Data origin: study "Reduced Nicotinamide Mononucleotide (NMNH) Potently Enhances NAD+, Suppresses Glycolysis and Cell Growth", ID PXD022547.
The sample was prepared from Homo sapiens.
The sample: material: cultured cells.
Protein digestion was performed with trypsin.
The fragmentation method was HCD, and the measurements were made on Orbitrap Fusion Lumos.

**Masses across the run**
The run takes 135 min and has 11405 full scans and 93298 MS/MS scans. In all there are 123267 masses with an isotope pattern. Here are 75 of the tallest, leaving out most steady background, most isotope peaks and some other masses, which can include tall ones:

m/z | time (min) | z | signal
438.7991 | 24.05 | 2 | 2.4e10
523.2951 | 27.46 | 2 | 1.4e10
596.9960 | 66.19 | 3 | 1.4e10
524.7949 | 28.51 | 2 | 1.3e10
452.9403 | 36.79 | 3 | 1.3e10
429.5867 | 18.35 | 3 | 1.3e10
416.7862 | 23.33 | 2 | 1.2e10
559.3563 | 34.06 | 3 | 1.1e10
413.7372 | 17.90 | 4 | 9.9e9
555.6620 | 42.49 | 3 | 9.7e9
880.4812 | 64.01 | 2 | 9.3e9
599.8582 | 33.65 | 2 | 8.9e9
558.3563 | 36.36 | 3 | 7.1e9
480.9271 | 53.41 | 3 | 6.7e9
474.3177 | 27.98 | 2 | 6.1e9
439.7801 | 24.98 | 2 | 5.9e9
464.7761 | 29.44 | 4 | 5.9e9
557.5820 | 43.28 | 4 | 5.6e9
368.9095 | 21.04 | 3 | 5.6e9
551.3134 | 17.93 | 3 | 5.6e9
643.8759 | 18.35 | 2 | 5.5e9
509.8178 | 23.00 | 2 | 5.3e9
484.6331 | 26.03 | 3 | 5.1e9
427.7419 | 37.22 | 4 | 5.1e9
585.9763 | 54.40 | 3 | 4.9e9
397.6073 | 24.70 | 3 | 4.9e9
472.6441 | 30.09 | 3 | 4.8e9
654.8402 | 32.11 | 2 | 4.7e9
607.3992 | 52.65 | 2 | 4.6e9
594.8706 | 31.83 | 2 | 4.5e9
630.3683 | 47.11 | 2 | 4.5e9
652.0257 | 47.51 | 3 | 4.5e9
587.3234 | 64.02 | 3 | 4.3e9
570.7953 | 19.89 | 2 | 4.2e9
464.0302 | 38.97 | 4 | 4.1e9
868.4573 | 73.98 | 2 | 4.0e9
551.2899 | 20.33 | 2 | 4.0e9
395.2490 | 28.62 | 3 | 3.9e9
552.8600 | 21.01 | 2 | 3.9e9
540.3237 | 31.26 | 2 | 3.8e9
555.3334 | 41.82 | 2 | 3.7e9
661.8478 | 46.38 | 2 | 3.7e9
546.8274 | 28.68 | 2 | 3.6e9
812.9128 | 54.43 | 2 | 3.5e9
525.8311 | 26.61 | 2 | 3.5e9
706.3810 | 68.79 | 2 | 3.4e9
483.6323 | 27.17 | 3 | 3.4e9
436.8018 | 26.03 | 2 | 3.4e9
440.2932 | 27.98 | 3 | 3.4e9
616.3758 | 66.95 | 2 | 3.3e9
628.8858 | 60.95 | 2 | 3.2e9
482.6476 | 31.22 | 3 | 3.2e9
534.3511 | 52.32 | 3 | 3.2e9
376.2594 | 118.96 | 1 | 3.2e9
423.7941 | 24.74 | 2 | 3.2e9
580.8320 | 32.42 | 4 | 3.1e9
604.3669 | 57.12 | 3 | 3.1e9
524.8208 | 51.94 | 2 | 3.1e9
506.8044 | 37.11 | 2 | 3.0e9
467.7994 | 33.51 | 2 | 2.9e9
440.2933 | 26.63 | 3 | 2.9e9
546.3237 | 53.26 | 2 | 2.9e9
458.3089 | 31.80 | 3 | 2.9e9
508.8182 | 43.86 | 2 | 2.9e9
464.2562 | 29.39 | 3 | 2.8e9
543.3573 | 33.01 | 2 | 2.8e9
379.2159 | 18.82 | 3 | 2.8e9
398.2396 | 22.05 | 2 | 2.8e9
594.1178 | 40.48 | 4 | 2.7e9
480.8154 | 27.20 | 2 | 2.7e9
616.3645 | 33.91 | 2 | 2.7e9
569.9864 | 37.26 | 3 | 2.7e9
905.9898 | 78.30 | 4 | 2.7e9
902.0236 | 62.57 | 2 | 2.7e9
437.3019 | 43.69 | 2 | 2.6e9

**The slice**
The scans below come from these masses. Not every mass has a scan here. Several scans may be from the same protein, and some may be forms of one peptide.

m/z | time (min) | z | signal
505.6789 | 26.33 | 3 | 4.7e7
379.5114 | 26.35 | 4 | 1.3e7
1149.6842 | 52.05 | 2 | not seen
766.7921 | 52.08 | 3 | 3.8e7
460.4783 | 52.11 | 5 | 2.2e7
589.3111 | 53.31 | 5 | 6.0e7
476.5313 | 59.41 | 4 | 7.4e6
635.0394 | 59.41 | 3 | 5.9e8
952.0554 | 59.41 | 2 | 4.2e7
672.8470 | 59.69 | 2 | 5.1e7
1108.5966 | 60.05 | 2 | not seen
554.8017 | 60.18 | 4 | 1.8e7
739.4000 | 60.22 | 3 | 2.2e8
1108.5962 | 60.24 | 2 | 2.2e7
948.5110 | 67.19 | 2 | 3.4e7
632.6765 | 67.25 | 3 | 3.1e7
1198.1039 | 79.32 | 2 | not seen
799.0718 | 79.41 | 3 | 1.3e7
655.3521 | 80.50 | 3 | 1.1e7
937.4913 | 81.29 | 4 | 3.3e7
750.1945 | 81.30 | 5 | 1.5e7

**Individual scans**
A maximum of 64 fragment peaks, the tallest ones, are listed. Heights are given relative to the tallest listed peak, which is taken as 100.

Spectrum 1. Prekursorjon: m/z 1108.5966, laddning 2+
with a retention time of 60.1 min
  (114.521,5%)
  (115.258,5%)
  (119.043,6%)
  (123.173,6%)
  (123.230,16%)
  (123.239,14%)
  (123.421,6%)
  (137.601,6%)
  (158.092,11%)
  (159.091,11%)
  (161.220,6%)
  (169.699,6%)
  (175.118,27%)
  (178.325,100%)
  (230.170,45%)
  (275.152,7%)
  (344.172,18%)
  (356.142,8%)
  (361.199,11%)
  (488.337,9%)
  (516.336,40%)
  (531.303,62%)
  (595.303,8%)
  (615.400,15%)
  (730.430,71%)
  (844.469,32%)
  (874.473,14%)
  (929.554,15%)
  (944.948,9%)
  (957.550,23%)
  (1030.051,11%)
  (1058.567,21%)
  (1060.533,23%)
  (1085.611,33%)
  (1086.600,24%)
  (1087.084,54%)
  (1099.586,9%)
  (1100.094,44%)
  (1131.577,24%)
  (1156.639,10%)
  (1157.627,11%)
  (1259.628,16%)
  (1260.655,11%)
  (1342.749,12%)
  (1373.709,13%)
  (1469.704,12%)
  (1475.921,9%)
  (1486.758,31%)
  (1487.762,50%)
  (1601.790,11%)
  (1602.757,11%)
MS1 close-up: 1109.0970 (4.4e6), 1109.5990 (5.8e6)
Interpreted peaks: 175.118 y1 +R, 361.199 y2 +W, 531.303 y4 +GI, 874.473 y7 +LTE, 1060.533 y9 +GE, 1131.577 y10 +A, 1259.628 y11 +Q, 1486.758 y13 +NI, 1601.790 y14 +D, 516.336 b3 +TGK(+229.16), 615.400 b4 +V, 730.430 b5 +D, 844.469 b6 +N, 957.550 b7 +I, 1085.611 b8 +Q, 1156.639 b9 +A, 158.092 y1-NH3, 344.172 y2-NH3, 488.337 a3, 929.554 a7, 1099.586 parent-H2O(2+), 1100.094 parent-NH3(2+), 159.091 Imm-W, 230.170 whole tag, 1487.762 y13 isotope
Peptide candidates:
* TGK(+229.16)VDNIQAGELTEGIWR, probability 0.99

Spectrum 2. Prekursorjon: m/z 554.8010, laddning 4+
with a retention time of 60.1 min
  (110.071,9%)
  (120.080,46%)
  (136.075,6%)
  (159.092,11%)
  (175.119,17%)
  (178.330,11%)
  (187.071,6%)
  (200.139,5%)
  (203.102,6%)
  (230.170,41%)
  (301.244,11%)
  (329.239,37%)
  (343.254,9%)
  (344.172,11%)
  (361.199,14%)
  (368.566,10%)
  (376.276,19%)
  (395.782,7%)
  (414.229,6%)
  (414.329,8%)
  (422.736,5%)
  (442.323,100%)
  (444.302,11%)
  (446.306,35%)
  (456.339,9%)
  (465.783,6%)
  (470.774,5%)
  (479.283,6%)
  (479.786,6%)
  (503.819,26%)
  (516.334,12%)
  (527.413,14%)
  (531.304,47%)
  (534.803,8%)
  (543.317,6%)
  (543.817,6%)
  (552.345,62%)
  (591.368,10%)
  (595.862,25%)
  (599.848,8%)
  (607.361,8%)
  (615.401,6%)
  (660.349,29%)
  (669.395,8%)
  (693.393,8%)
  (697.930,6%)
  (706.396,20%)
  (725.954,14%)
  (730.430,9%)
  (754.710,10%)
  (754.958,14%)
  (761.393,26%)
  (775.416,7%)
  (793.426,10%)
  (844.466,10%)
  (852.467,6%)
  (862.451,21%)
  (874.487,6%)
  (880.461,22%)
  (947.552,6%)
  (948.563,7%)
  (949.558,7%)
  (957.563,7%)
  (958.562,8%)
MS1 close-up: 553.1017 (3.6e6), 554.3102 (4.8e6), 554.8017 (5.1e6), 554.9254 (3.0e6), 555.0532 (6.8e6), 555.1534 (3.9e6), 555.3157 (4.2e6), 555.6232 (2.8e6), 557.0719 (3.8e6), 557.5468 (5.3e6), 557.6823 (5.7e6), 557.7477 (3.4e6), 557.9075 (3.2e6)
Same neutral mass as scan 1, at another charge and at about the same time. Recurring here: scan 1's b4, b5, b6, b7, y1, y2, y4 and y7.
Interpreted peaks: 175.119 y1 +R, 361.199 y2 +W, 531.304 y4 +GI, 660.349 y5 +E, 761.393 y6 +T, 874.487 y7 +L, 516.334 b3 +TGK(+229.16), 615.401 b4 +V, 730.430 b5 +D, 844.466 b6 +N, 422.736 b6(2+), 957.563 b7 +I, 479.283 b7(2+), 543.317 b8(2+) +Q, 344.172 y2-NH3, 414.229 b6-NH3(2+), 470.774 b7-NH3(2+), 534.803 b8-NH3(2+), 159.092 Imm-W, 230.170 whole tag, 479.786 b7(2+) isotope, 543.817 b8(2+) isotope, 958.562 b7 isotope
Peptide candidates:
* TGK(+229.16)VDNIQAGELTEGIWR, probability 0.99

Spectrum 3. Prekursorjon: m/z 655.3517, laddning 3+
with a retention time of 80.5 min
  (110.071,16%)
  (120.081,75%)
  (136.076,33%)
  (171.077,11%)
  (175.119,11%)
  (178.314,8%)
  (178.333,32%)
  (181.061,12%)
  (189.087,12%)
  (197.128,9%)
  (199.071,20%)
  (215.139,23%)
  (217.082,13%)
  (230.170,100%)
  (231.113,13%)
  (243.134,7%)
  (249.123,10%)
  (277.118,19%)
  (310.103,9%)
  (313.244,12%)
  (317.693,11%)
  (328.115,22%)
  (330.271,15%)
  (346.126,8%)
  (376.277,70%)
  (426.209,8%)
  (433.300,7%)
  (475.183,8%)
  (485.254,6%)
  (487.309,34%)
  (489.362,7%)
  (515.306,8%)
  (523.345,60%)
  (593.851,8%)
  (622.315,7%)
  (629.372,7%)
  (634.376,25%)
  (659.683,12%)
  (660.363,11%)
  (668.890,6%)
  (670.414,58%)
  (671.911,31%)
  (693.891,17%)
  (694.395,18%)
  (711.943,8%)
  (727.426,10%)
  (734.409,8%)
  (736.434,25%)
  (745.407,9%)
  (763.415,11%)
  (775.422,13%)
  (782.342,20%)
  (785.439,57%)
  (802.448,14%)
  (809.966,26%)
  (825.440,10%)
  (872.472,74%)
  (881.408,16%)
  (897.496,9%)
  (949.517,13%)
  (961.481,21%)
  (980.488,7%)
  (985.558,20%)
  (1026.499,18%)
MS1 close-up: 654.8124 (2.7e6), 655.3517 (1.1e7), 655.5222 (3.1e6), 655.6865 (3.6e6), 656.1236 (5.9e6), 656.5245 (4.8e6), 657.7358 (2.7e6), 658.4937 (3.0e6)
Interpreted peaks: 376.277 y1 +K(+229.16), 523.345 y2 +F, 670.414 y3 +F, 785.439 y4 +D, 872.472 y5 +S, 985.558 y6 +L, 671.911 y7(2+) +K(+229.16), 736.434 y8(2+) +E, 809.966 y9(2+) +F, 217.082 b2 +ES, 346.126 b3 +E, 727.426 y8-H2O(2+), 199.071 b2-H2O, 328.115 b3-H2O, 475.183 b4-H2O, 961.481 b6-H2O, 189.087 a2, 249.123 int. EF-CO, 277.118 int. EF, 487.309 int. EK(+229.16), 634.376 int. FEK(+229.16), 763.415 int. EFEK(+229.16), 120.081 Imm-F, 230.170 whole tag
Peptide candidates:
* ESEFEK(+229.16)LSDFFK(+229.16), probability 0.99

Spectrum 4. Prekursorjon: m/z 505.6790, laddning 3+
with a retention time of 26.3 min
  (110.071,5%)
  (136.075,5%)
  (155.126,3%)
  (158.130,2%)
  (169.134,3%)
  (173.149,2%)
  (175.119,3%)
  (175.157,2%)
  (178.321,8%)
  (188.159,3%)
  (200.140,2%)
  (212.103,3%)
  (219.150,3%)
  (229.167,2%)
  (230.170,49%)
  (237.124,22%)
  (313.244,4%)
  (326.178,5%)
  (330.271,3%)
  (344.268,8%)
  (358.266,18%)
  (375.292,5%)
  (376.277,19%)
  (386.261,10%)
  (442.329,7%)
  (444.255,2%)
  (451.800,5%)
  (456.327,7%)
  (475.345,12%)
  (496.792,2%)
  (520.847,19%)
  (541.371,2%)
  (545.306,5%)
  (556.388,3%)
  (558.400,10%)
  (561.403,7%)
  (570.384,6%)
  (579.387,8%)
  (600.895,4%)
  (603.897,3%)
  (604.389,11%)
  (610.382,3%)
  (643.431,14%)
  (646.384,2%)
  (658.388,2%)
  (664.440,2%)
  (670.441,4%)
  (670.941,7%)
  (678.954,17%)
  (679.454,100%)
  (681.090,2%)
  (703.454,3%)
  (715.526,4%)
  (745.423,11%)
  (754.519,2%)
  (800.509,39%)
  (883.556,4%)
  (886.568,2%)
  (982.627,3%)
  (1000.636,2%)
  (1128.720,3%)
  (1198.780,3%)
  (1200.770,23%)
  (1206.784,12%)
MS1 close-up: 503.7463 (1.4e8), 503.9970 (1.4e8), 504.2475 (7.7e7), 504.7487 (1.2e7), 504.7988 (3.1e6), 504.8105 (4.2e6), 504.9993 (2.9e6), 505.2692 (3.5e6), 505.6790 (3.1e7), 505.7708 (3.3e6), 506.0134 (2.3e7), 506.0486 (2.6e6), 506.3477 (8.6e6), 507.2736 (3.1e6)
Interpreted peaks: 376.277 y1 +K(+229.16), 475.345 y2 +V, 604.389 y3 +E, 703.454 y4 +V, 800.509 y5 +P, 579.387 y6(2+) +K(+229.16), 358.266 b1 +(+229.16)-K, 715.526 b2 +K(+229.16), 456.327 b4(2+) +PV, 520.847 b5(2+) +E, 570.384 b6(2+) +V, 330.271 a1, 230.170 whole tag
Peptide candidates:
* (+229.16)-KK(+229.16)PVEVK(+229.16), probability 0.85
* K(+229.16)K(+229.16)PVEVK(+229.16), probability 0.10
The doubt is over which residue is modified.

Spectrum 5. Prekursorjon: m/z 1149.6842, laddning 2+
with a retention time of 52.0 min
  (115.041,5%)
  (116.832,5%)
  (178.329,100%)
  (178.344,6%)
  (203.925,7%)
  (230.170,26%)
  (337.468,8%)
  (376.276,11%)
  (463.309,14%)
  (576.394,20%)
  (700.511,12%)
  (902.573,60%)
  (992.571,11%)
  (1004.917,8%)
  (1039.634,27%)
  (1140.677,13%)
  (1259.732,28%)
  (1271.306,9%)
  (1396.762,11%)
Interpreted peaks: 376.276 y1 +K(+229.16), 463.309 y2 +S, 576.394 y3 +L, 992.571 y7, 1259.732 y10 +PGI, 700.511 b2 +(+229.16)-IK(+229.16), 902.573 b4 +SD, 1039.634 b5 +H, 1140.677 parent-H2O(2+), 230.170 whole tag
Peptide candidates:
* (+229.16)-IK(+229.16)SDHPGISITDLSK(+229.16), probability 0.99

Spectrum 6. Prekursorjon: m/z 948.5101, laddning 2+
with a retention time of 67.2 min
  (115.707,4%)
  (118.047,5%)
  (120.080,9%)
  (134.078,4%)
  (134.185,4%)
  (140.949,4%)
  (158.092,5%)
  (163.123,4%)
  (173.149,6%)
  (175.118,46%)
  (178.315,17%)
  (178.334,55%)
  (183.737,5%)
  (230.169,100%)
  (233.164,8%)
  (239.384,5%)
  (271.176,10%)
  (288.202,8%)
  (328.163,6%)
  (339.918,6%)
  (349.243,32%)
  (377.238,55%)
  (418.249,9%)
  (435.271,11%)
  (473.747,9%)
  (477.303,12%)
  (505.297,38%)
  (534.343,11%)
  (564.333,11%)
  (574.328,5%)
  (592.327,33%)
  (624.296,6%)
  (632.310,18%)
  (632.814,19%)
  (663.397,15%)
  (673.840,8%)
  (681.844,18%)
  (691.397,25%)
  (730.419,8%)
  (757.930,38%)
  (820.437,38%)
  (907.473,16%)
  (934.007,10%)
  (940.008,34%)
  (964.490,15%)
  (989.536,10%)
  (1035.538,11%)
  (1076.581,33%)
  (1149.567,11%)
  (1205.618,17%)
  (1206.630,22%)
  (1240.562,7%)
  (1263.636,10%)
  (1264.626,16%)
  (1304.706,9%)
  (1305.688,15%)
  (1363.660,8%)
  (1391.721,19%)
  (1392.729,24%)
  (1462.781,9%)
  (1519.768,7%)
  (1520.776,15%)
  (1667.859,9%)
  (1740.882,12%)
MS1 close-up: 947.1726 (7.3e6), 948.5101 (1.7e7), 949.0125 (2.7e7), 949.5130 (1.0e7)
Interpreted peaks: 175.118 y1 +R, 288.202 y2 +I, 435.271 y3 +F, 534.343 y4 +V, 989.536 y9, 1076.581 y10 +S, 1205.618 y11 +E, 1304.706 y12 +V, 1391.721 y13 +S, 1519.768 y14 +Q, 377.238 b1 +(+229.16)-F, 505.297 b2 +Q, 592.327 b3 +S, 691.397 b4 +V, 820.437 b5 +E, 907.473 b6 +S, 964.490 b7 +G, 1035.538 b8 +A, 1149.567 b9 +N, 158.092 y1-NH3, 271.176 y2-NH3, 418.249 y3-NH3, 730.419 y6-NH3, 349.243 a1, 477.303 a2, 564.333 a3, 663.397 a4, 940.008 parent-NH3(2+), 328.163 int. NNV, 120.080 Imm-F, 230.169 whole tag, 1206.630 y11 isotope, 1392.729 y13 isotope
Peptide candidates:
* (+229.16)-FQSVESGANNVVFIR, probability 0.99

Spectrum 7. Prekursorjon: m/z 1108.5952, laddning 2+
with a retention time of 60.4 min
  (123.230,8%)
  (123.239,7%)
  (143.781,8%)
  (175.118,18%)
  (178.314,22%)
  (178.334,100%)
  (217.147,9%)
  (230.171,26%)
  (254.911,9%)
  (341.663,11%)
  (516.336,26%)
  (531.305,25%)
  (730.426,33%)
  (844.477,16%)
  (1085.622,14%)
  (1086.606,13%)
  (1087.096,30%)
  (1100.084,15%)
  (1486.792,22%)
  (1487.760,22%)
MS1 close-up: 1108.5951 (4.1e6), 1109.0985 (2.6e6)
Same neutral mass as scan 2, in a different charge state and at about the same time. Shared peaks include that scan's b3, b5, b6, y1 and y4.
Interpreted peaks: 175.118 y1 +R, 531.305 y4 +GIW, 516.336 b3 +TGK(+229.16), 730.426 b5 +VD, 844.477 b6 +N, 1085.622 b8 +IQ, 1100.084 parent-NH3(2+), 230.171 whole tag
Peptide candidates:
* TGK(+229.16)VDNIQAGELTEGIWR, probability 0.90

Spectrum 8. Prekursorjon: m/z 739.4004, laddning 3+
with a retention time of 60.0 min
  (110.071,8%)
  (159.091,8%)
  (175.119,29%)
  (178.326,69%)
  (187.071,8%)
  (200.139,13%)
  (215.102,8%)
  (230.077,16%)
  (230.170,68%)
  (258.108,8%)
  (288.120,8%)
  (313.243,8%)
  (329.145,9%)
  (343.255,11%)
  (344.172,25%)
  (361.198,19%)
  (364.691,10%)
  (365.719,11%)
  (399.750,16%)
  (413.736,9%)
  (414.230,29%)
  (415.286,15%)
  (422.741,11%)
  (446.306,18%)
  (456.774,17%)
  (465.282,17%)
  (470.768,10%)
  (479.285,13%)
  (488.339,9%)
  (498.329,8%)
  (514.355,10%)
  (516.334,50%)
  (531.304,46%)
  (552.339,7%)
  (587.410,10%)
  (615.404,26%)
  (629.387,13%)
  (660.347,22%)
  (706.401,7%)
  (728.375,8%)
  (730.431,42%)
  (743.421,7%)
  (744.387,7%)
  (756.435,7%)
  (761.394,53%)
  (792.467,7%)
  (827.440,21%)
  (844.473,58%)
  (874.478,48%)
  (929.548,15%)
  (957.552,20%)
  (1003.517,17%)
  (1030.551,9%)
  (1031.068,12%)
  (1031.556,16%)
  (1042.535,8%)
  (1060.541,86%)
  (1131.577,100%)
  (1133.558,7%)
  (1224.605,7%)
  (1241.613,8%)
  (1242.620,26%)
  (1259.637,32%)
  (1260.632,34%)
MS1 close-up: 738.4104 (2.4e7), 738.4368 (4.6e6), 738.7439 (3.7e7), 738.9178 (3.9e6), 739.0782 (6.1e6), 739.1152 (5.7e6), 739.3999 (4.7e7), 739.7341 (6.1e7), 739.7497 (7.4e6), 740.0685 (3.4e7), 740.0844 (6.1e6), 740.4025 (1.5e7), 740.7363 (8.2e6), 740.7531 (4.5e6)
The same neutral mass as scan 1, in a different charge state and at about the same time. Shared peaks include that scan's b7, y1, y2, y4, y7, y9, y10 and y11.
Interpreted peaks: 175.119 y1 +R, 361.198 y2 +W, 531.304 y4 +GI, 660.347 y5 +E, 761.394 y6 +T, 874.478 y7 +L, 1003.517 y8 +E, 1060.541 y9 +G, 1131.577 y10 +A, 1259.637 y11 +Q, 516.334 b3 +TGK(+229.16), 615.404 b4 +V, 730.431 b5 +D, 365.719 b5(2+), 844.473 b6 +N, 422.741 b6(2+), 957.552 b7 +I, 479.285 b7(2+), 344.172 y2-NH3, 1042.535 y9-H2O, 1241.613 y11-H2O, 1242.620 y11-NH3, 498.329 b3-H2O, 827.440 b6-NH3, 413.736 b6-H2O(2+), 414.230 b6-NH3(2+), 470.768 b7-NH3(2+), 488.339 a3, 587.410 a4, 187.071 int. GE, 215.102 int. VD, 230.077 int. DN, 258.108 int. AGE, 288.120 int. TEG, 329.145 int. VDN, 415.286 int. GK(+229.16), 514.355 int. GK(+229.16)V, 159.091 Imm-W, 230.170 whole tag, 1260.632 y11 isotope
Peptide candidates:
* TGK(+229.16)VDNIQAGELTEGIWR, probability 0.99

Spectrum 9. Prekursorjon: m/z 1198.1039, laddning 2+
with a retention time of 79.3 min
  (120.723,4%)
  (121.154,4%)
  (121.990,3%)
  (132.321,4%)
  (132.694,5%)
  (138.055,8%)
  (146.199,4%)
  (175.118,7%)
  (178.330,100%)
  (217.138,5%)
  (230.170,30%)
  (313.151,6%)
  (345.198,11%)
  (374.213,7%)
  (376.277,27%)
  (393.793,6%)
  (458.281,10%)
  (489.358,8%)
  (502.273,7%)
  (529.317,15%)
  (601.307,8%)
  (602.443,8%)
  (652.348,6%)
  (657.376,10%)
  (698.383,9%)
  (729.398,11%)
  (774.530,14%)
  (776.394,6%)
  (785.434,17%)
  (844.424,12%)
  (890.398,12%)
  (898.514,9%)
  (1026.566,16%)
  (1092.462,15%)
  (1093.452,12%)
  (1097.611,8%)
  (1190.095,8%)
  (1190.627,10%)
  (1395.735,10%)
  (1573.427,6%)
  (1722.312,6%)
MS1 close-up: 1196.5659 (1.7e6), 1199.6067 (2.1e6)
Interpreted peaks: 376.277 y1 +K(+229.16), 489.358 y2 +I, 602.443 y3 +L, 774.530 y5 +TA, 890.398 b7, 1092.462 b9 +SD, 230.170 whole tag
Peptide candidates:
* (+229.16)-GTGQSDDSDIWDDTALIK(+229.16), probability 0.90

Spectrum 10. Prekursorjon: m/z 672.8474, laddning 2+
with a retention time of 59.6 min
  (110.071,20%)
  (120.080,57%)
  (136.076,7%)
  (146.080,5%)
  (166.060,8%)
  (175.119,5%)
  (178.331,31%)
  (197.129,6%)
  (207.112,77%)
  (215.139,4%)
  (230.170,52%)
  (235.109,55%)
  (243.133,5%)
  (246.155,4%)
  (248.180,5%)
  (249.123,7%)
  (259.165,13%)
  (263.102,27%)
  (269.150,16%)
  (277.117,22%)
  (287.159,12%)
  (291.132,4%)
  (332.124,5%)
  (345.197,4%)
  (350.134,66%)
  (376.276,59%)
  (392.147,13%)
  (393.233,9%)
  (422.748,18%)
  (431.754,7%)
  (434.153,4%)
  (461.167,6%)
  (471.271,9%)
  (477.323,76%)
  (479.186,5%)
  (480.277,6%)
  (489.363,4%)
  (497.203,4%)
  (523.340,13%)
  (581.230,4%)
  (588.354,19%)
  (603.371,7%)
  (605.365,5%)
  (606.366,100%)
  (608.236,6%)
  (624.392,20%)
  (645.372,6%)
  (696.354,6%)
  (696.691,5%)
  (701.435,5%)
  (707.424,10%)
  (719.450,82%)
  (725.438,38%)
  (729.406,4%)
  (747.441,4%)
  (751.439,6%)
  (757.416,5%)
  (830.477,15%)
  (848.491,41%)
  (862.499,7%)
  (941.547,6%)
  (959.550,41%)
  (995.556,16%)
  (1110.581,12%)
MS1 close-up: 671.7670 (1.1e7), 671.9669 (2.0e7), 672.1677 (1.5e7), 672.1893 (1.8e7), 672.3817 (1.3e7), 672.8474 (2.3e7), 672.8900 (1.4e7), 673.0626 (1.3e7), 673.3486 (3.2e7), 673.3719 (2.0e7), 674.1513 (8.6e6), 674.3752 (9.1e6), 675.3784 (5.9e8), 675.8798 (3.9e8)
Interpreted peaks: 376.276 y1 +K(+229.16), 477.323 y2 +T, 606.366 y3 +E, 719.450 y4 +I, 848.491 y5 +E, 995.556 y6 +F, 1110.581 y7 +D, 235.109 b2 +SF, 350.134 b3 +D, 497.203 b4 +F, 588.354 y3-H2O, 701.435 y4-H2O, 830.477 y5-H2O, 332.124 b3-H2O, 608.236 b5-H2O, 207.112 a2, 215.139 int. EI-CO, 243.133 int. EI, 249.123 int. FE-CO, 263.102 int. FD, 277.117 int. FE, 392.147 int. DFE, 120.080 Imm-F, 230.170 whole tag
Peptide candidates:
* SFDFEIETK(+229.16), probability 0.99

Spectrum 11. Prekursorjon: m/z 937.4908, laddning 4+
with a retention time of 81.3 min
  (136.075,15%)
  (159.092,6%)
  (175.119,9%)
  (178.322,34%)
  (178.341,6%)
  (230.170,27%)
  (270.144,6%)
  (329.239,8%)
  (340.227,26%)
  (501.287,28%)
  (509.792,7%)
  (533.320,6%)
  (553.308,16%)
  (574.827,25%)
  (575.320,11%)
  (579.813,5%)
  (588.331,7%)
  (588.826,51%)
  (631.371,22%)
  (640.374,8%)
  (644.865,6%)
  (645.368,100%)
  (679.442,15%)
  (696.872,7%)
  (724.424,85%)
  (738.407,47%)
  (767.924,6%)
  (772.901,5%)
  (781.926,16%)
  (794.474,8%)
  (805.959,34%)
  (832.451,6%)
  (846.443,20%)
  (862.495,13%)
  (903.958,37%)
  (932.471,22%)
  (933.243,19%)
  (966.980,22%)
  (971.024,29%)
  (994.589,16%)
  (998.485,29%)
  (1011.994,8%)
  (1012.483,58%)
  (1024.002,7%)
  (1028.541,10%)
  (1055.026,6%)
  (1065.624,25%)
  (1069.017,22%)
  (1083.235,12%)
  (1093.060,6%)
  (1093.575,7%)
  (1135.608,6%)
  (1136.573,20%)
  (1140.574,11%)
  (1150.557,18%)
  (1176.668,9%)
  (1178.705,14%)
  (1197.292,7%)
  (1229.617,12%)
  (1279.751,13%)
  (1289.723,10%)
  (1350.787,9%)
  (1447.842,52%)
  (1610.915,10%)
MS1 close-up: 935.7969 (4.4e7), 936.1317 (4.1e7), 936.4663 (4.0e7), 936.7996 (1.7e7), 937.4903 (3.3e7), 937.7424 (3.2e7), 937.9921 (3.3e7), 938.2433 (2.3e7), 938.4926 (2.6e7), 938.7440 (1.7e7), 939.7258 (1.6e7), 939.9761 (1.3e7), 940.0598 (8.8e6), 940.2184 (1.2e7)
Interpreted peaks: 175.119 y1 +R, 679.442 y3 +FK(+229.16), 340.227 y3(2+), 794.474 y4 +D, 994.589 y6 +SI, 1065.624 y7 +A, 533.320 y7(2+), 1178.705 y8 +I, 1279.751 y9 +T, 640.374 y9(2+), 1350.787 y10 +A, 1447.842 y11 +P, 724.424 y11(2+), 1610.915 y12 +Y, 805.959 y12(2+), 862.495 y13(2+) +I, 971.024 y15(2+) +GC(+57.02), 1028.541 y16(2+) +D, 1093.060 y17(2+) +E, 1136.573 y18(2+) +S, 1229.617 y19(2+) +W, 329.239 b1 +(+229.16)-V, 501.287 b3 +GD, 509.792 b5(2+) +K(+229.16)C(+57.02), 553.308 b6(2+) +S, 588.826 b7(2+) +A, 1289.723 b8 +I, 645.368 b8(2+), 738.407 b9(2+) +W, 781.926 b10(2+) +S, 846.443 b11(2+) +E, 903.958 b12(2+) +D, 932.471 b13(2+) +G, 1012.483 b14(2+) +C(+57.02), 1069.017 b15(2+) +I, 1150.557 b16(2+) +Y, 631.371 y9-H2O(2+), 579.813 b7-H2O(2+), 933.243 parent-NH3(4+), 270.144 int. PAT, 136.075 Imm-Y, 159.092 Imm-W, 230.170 whole tag
Peptide candidates:
* (+229.16)-VGDK(+229.16)C(+57.02)SAIWSEDGC(+57.02)IYPATIASIDFK(+229.16)R, probability 0.99

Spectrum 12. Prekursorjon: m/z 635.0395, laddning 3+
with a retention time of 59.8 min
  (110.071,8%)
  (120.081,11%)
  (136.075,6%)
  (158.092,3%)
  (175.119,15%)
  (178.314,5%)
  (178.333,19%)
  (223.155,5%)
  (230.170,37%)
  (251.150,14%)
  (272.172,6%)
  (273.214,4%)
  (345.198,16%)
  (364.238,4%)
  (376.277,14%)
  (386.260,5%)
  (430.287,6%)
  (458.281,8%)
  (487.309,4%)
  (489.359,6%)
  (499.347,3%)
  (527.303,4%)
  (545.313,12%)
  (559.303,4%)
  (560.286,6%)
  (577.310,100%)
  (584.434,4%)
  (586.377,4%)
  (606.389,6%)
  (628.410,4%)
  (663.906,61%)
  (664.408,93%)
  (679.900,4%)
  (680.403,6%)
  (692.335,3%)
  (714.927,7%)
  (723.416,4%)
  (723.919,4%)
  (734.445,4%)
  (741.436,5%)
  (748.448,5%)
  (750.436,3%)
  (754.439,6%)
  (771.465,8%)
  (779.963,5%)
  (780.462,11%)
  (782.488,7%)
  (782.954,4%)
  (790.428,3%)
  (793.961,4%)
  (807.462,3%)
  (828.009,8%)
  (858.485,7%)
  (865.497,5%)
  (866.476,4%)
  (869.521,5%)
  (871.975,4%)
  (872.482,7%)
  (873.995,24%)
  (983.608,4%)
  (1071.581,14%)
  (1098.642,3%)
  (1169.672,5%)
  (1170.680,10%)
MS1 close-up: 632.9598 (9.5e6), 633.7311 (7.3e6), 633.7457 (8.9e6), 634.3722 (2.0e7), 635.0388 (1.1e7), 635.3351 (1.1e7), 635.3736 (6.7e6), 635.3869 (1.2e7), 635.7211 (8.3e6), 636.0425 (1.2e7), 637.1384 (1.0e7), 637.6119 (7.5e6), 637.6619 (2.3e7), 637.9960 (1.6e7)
Interpreted peaks: 175.119 y1 +R, 577.310 y5, 692.335 y6 +D, 679.900 y10(2+), 723.416 y11(2+) +S, 779.963 y12(2+) +I, 345.198 b1 +(+229.16)-D, 458.281 b2 +I, 545.313 b3 +S, 741.436 b5 +PV, 606.389 b7(2+) +LK(+229.16), 663.906 b8(2+) +D, 158.092 y1-NH3, 559.303 y5-H2O, 560.286 y5-NH3, 527.303 b3-H2O, 782.954 b11-NH3(2+), 430.287 a2, 586.377 int. LK(+229.16)D, 120.081 Imm-F, 230.170 whole tag, 664.408 b8(2+) isotope, 680.403 y10(2+) isotope, 723.919 y11(2+) isotope
Peptide candidates:
* (+229.16)-DISPVLK(+229.16)DPASFR, probability 0.99

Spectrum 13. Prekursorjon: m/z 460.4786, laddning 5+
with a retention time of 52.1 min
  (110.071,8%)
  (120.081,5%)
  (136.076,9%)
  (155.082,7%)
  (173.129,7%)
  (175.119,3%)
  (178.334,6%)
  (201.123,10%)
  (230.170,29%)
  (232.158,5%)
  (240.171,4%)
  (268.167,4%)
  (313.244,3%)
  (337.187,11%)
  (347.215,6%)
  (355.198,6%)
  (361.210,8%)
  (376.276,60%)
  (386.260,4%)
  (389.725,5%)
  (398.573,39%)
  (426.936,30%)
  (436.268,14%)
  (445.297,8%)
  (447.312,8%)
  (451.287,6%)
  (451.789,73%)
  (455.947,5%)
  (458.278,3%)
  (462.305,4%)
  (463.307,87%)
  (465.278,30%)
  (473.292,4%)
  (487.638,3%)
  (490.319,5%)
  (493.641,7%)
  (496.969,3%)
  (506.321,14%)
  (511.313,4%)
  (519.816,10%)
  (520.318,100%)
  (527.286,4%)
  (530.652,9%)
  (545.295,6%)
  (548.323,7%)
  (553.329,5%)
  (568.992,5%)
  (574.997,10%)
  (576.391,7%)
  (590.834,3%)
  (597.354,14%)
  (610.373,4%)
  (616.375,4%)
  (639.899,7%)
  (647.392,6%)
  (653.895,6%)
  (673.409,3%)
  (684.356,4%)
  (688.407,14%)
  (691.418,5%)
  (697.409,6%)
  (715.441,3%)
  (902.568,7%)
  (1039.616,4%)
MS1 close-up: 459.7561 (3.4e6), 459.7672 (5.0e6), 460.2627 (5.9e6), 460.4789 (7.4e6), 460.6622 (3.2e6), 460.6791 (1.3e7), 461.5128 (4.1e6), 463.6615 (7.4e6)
The same neutral mass as scan 5, in a different charge state and at about the same time. Recurring here: scan 5's b4, y1, y2 and y3.
Interpreted peaks: 376.276 y1 +K(+229.16), 463.307 y2 +S, 232.158 y2(2+), 576.391 y3 +L, 691.418 y4 +D, 902.568 b4, 451.789 b4(2+), 520.318 b5(2+) +H, 347.215 b5(3+), 597.354 b7(2+) +PG, 398.573 b7(3+), 653.895 b8(2+) +I, 436.268 b8(3+), 697.409 b9(2+) +S, 465.278 b9(3+), 574.997 b12(3+) +ITD, 445.297 y2-H2O, 673.409 y4-H2O, 511.313 b5-H2O(2+), 688.407 b9-H2O(2+), 155.082 int. PG, 173.129 int. IS-CO, 201.123 int. IS, 268.167 int. PGI, 355.198 int. PGIS, 110.071 Imm-H, 230.170 whole tag
Peptide candidates:
* (+229.16)-IK(+229.16)SDHPGISITDLSK(+229.16), probability 0.99

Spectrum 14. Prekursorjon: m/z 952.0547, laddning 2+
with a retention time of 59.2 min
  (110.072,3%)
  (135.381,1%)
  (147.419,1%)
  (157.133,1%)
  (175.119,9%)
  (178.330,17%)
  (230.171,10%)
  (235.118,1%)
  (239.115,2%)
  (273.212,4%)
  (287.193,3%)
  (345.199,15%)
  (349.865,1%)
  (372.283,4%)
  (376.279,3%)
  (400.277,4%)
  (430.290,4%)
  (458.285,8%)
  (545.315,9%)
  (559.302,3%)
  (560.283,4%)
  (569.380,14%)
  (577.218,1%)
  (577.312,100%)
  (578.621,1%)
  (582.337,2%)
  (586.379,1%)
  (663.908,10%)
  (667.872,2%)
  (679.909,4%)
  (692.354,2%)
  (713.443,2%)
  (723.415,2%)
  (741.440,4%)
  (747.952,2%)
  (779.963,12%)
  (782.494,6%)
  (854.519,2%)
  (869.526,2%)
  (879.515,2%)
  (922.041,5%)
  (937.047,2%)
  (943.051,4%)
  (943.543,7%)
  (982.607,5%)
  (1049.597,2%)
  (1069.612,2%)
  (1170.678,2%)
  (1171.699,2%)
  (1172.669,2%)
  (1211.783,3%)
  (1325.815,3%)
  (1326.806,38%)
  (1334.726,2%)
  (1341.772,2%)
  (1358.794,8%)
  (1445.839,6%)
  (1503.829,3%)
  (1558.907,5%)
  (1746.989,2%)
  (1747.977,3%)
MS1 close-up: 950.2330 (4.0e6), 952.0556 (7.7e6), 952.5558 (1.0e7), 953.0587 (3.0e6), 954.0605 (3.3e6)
The same neutral mass as scan 12, in a different charge state. The peaks in common include that scan's b3, b5, b8(2+), y1, y5, y10(2+), y11(2+) and y12(2+).
Interpreted peaks: 175.119 y1 +R, 577.312 y5, 1049.597 y7 +K(+229.16)D, 1358.794 y10 +PVL, 679.909 y10(2+), 1445.839 y11 +S, 723.415 y11(2+), 1558.907 y12 +I, 779.963 y12(2+), 345.199 b1 +(+229.16)-D, 458.285 b2 +I, 545.315 b3 +S, 741.440 b5 +PV, 854.519 b6 +L, 1211.783 b7 +K(+229.16), 1326.806 b8 +D, 663.908 b8(2+), 747.952 b10(2+) +PA, 559.302 y5-H2O, 560.283 y5-NH3, 1341.772 y10-NH3, 430.290 a2, 713.443 a5, 943.051 parent-H2O(2+), 943.543 parent-NH3(2+), 586.379 int. LK(+229.16)D, 782.494 int. PVLK(+229.16)D, 230.171 whole tag
Peptide candidates:
* (+229.16)-DISPVLK(+229.16)DPASFR, probability 0.99

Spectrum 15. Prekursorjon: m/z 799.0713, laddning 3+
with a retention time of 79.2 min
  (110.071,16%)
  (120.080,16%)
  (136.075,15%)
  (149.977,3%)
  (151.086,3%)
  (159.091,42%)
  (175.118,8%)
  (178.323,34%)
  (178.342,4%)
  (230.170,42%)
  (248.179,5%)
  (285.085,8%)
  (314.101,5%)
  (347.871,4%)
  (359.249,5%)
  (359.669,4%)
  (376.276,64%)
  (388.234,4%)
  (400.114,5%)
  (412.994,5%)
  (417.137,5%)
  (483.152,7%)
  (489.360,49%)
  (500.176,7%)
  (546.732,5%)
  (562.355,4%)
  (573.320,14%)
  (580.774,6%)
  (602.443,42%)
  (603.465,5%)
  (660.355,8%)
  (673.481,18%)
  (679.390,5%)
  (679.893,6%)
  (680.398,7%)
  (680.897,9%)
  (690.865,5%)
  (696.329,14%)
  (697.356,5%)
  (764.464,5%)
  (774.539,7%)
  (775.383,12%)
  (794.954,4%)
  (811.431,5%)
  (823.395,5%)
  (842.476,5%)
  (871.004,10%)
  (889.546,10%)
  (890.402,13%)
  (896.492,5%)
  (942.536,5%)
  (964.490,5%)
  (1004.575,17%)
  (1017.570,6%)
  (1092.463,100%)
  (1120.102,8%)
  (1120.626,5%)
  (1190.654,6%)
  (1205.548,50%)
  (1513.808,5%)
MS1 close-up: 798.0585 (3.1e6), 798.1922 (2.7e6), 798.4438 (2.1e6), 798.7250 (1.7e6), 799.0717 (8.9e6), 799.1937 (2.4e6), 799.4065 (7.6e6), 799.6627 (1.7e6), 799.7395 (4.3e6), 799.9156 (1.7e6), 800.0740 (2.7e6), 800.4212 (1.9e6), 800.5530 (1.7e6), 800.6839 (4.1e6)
Same neutral mass as scan 9, at another charge and at about the same time. Recurring here: scan 9's b7, b9, y1, y2, y3 and y5.
Interpreted peaks: 376.276 y1 +K(+229.16), 489.360 y2 +I, 602.443 y3 +L, 673.481 y4 +A, 774.539 y5 +T, 889.546 y6 +D, 1004.575 y7 +D, 1190.654 y8 +W, 388.234 b2 +(+229.16)-GT, 573.320 b4 +GQ, 660.355 b5 +S, 775.383 b6 +D, 890.402 b7 +D, 1092.463 b9 +SD, 1205.548 b10 +I, 359.249 y1-NH3, 417.137 int. WDD, 159.091 Imm-W, 230.170 whole tag
Peptide candidates:
* (+229.16)-GTGQSDDSDIWDDTALIK(+229.16), probability 0.99

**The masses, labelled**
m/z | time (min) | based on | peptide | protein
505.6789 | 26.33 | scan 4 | (+229.16)-KK(+229.16)PVEVK(+229.16) (site uncertain) | SSRP1
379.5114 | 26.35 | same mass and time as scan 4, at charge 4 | (+229.16)-KK(+229.16)PVEVK(+229.16) (site uncertain) | SSRP1
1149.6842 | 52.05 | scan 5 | (+229.16)-IK(+229.16)SDHPGISITDLSK(+229.16) | SSRP1
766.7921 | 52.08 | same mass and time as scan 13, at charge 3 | (+229.16)-IK(+229.16)SDHPGISITDLSK(+229.16) | SSRP1
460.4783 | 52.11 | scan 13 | (+229.16)-IK(+229.16)SDHPGISITDLSK(+229.16) | SSRP1
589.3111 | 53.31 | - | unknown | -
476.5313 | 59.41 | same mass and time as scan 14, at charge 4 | (+229.16)-DISPVLK(+229.16)DPASFR | APRT
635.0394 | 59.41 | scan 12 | (+229.16)-DISPVLK(+229.16)DPASFR | APRT
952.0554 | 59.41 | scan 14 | (+229.16)-DISPVLK(+229.16)DPASFR | APRT
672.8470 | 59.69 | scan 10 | SFDFEIETK(+229.16) | SSRP1
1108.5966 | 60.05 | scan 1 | TGK(+229.16)VDNIQAGELTEGIWR | SSRP1
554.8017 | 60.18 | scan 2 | TGK(+229.16)VDNIQAGELTEGIWR | SSRP1
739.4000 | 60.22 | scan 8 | TGK(+229.16)VDNIQAGELTEGIWR | SSRP1
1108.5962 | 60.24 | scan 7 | TGK(+229.16)VDNIQAGELTEGIWR | SSRP1
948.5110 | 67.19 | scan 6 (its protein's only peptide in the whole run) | (+229.16)-FQSVESGANNVVFIR | THUMPD1 (rests on one peptide)
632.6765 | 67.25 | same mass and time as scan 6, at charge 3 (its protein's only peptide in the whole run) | (+229.16)-FQSVESGANNVVFIR | THUMPD1 (rests on one peptide)
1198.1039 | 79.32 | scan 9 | (+229.16)-GTGQSDDSDIWDDTALIK(+229.16) | SMN1
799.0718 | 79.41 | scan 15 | (+229.16)-GTGQSDDSDIWDDTALIK(+229.16) | SMN1
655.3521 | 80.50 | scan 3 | ESEFEK(+229.16)LSDFFK(+229.16) | SSRP1
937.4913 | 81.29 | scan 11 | (+229.16)-VGDK(+229.16)C(+57.02)SAIWSEDGC(+57.02)IYPATIASIDFK(+229.16)R | SMN1
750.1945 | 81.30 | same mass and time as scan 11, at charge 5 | (+229.16)-VGDK(+229.16)C(+57.02)SAIWSEDGC(+57.02)IYPATIASIDFK(+229.16)R | SMN1

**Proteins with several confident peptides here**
- Scans 1, 2, 3, 4, 5, 7, 8, 10 and 13: 5 peptides of FACT complex subunit SSRP1 (SSRP1, Q08945). These scans cover residues 37-54, 79-90, 388-396, 533-539 and 565-579 of its 709 residues.
- Scans 9, 11 and 15: 2 peptides of Survival motor neuron protein (SMN1, Q16637). These scans cover residues 24-41 and 94-120 of its 294 residues.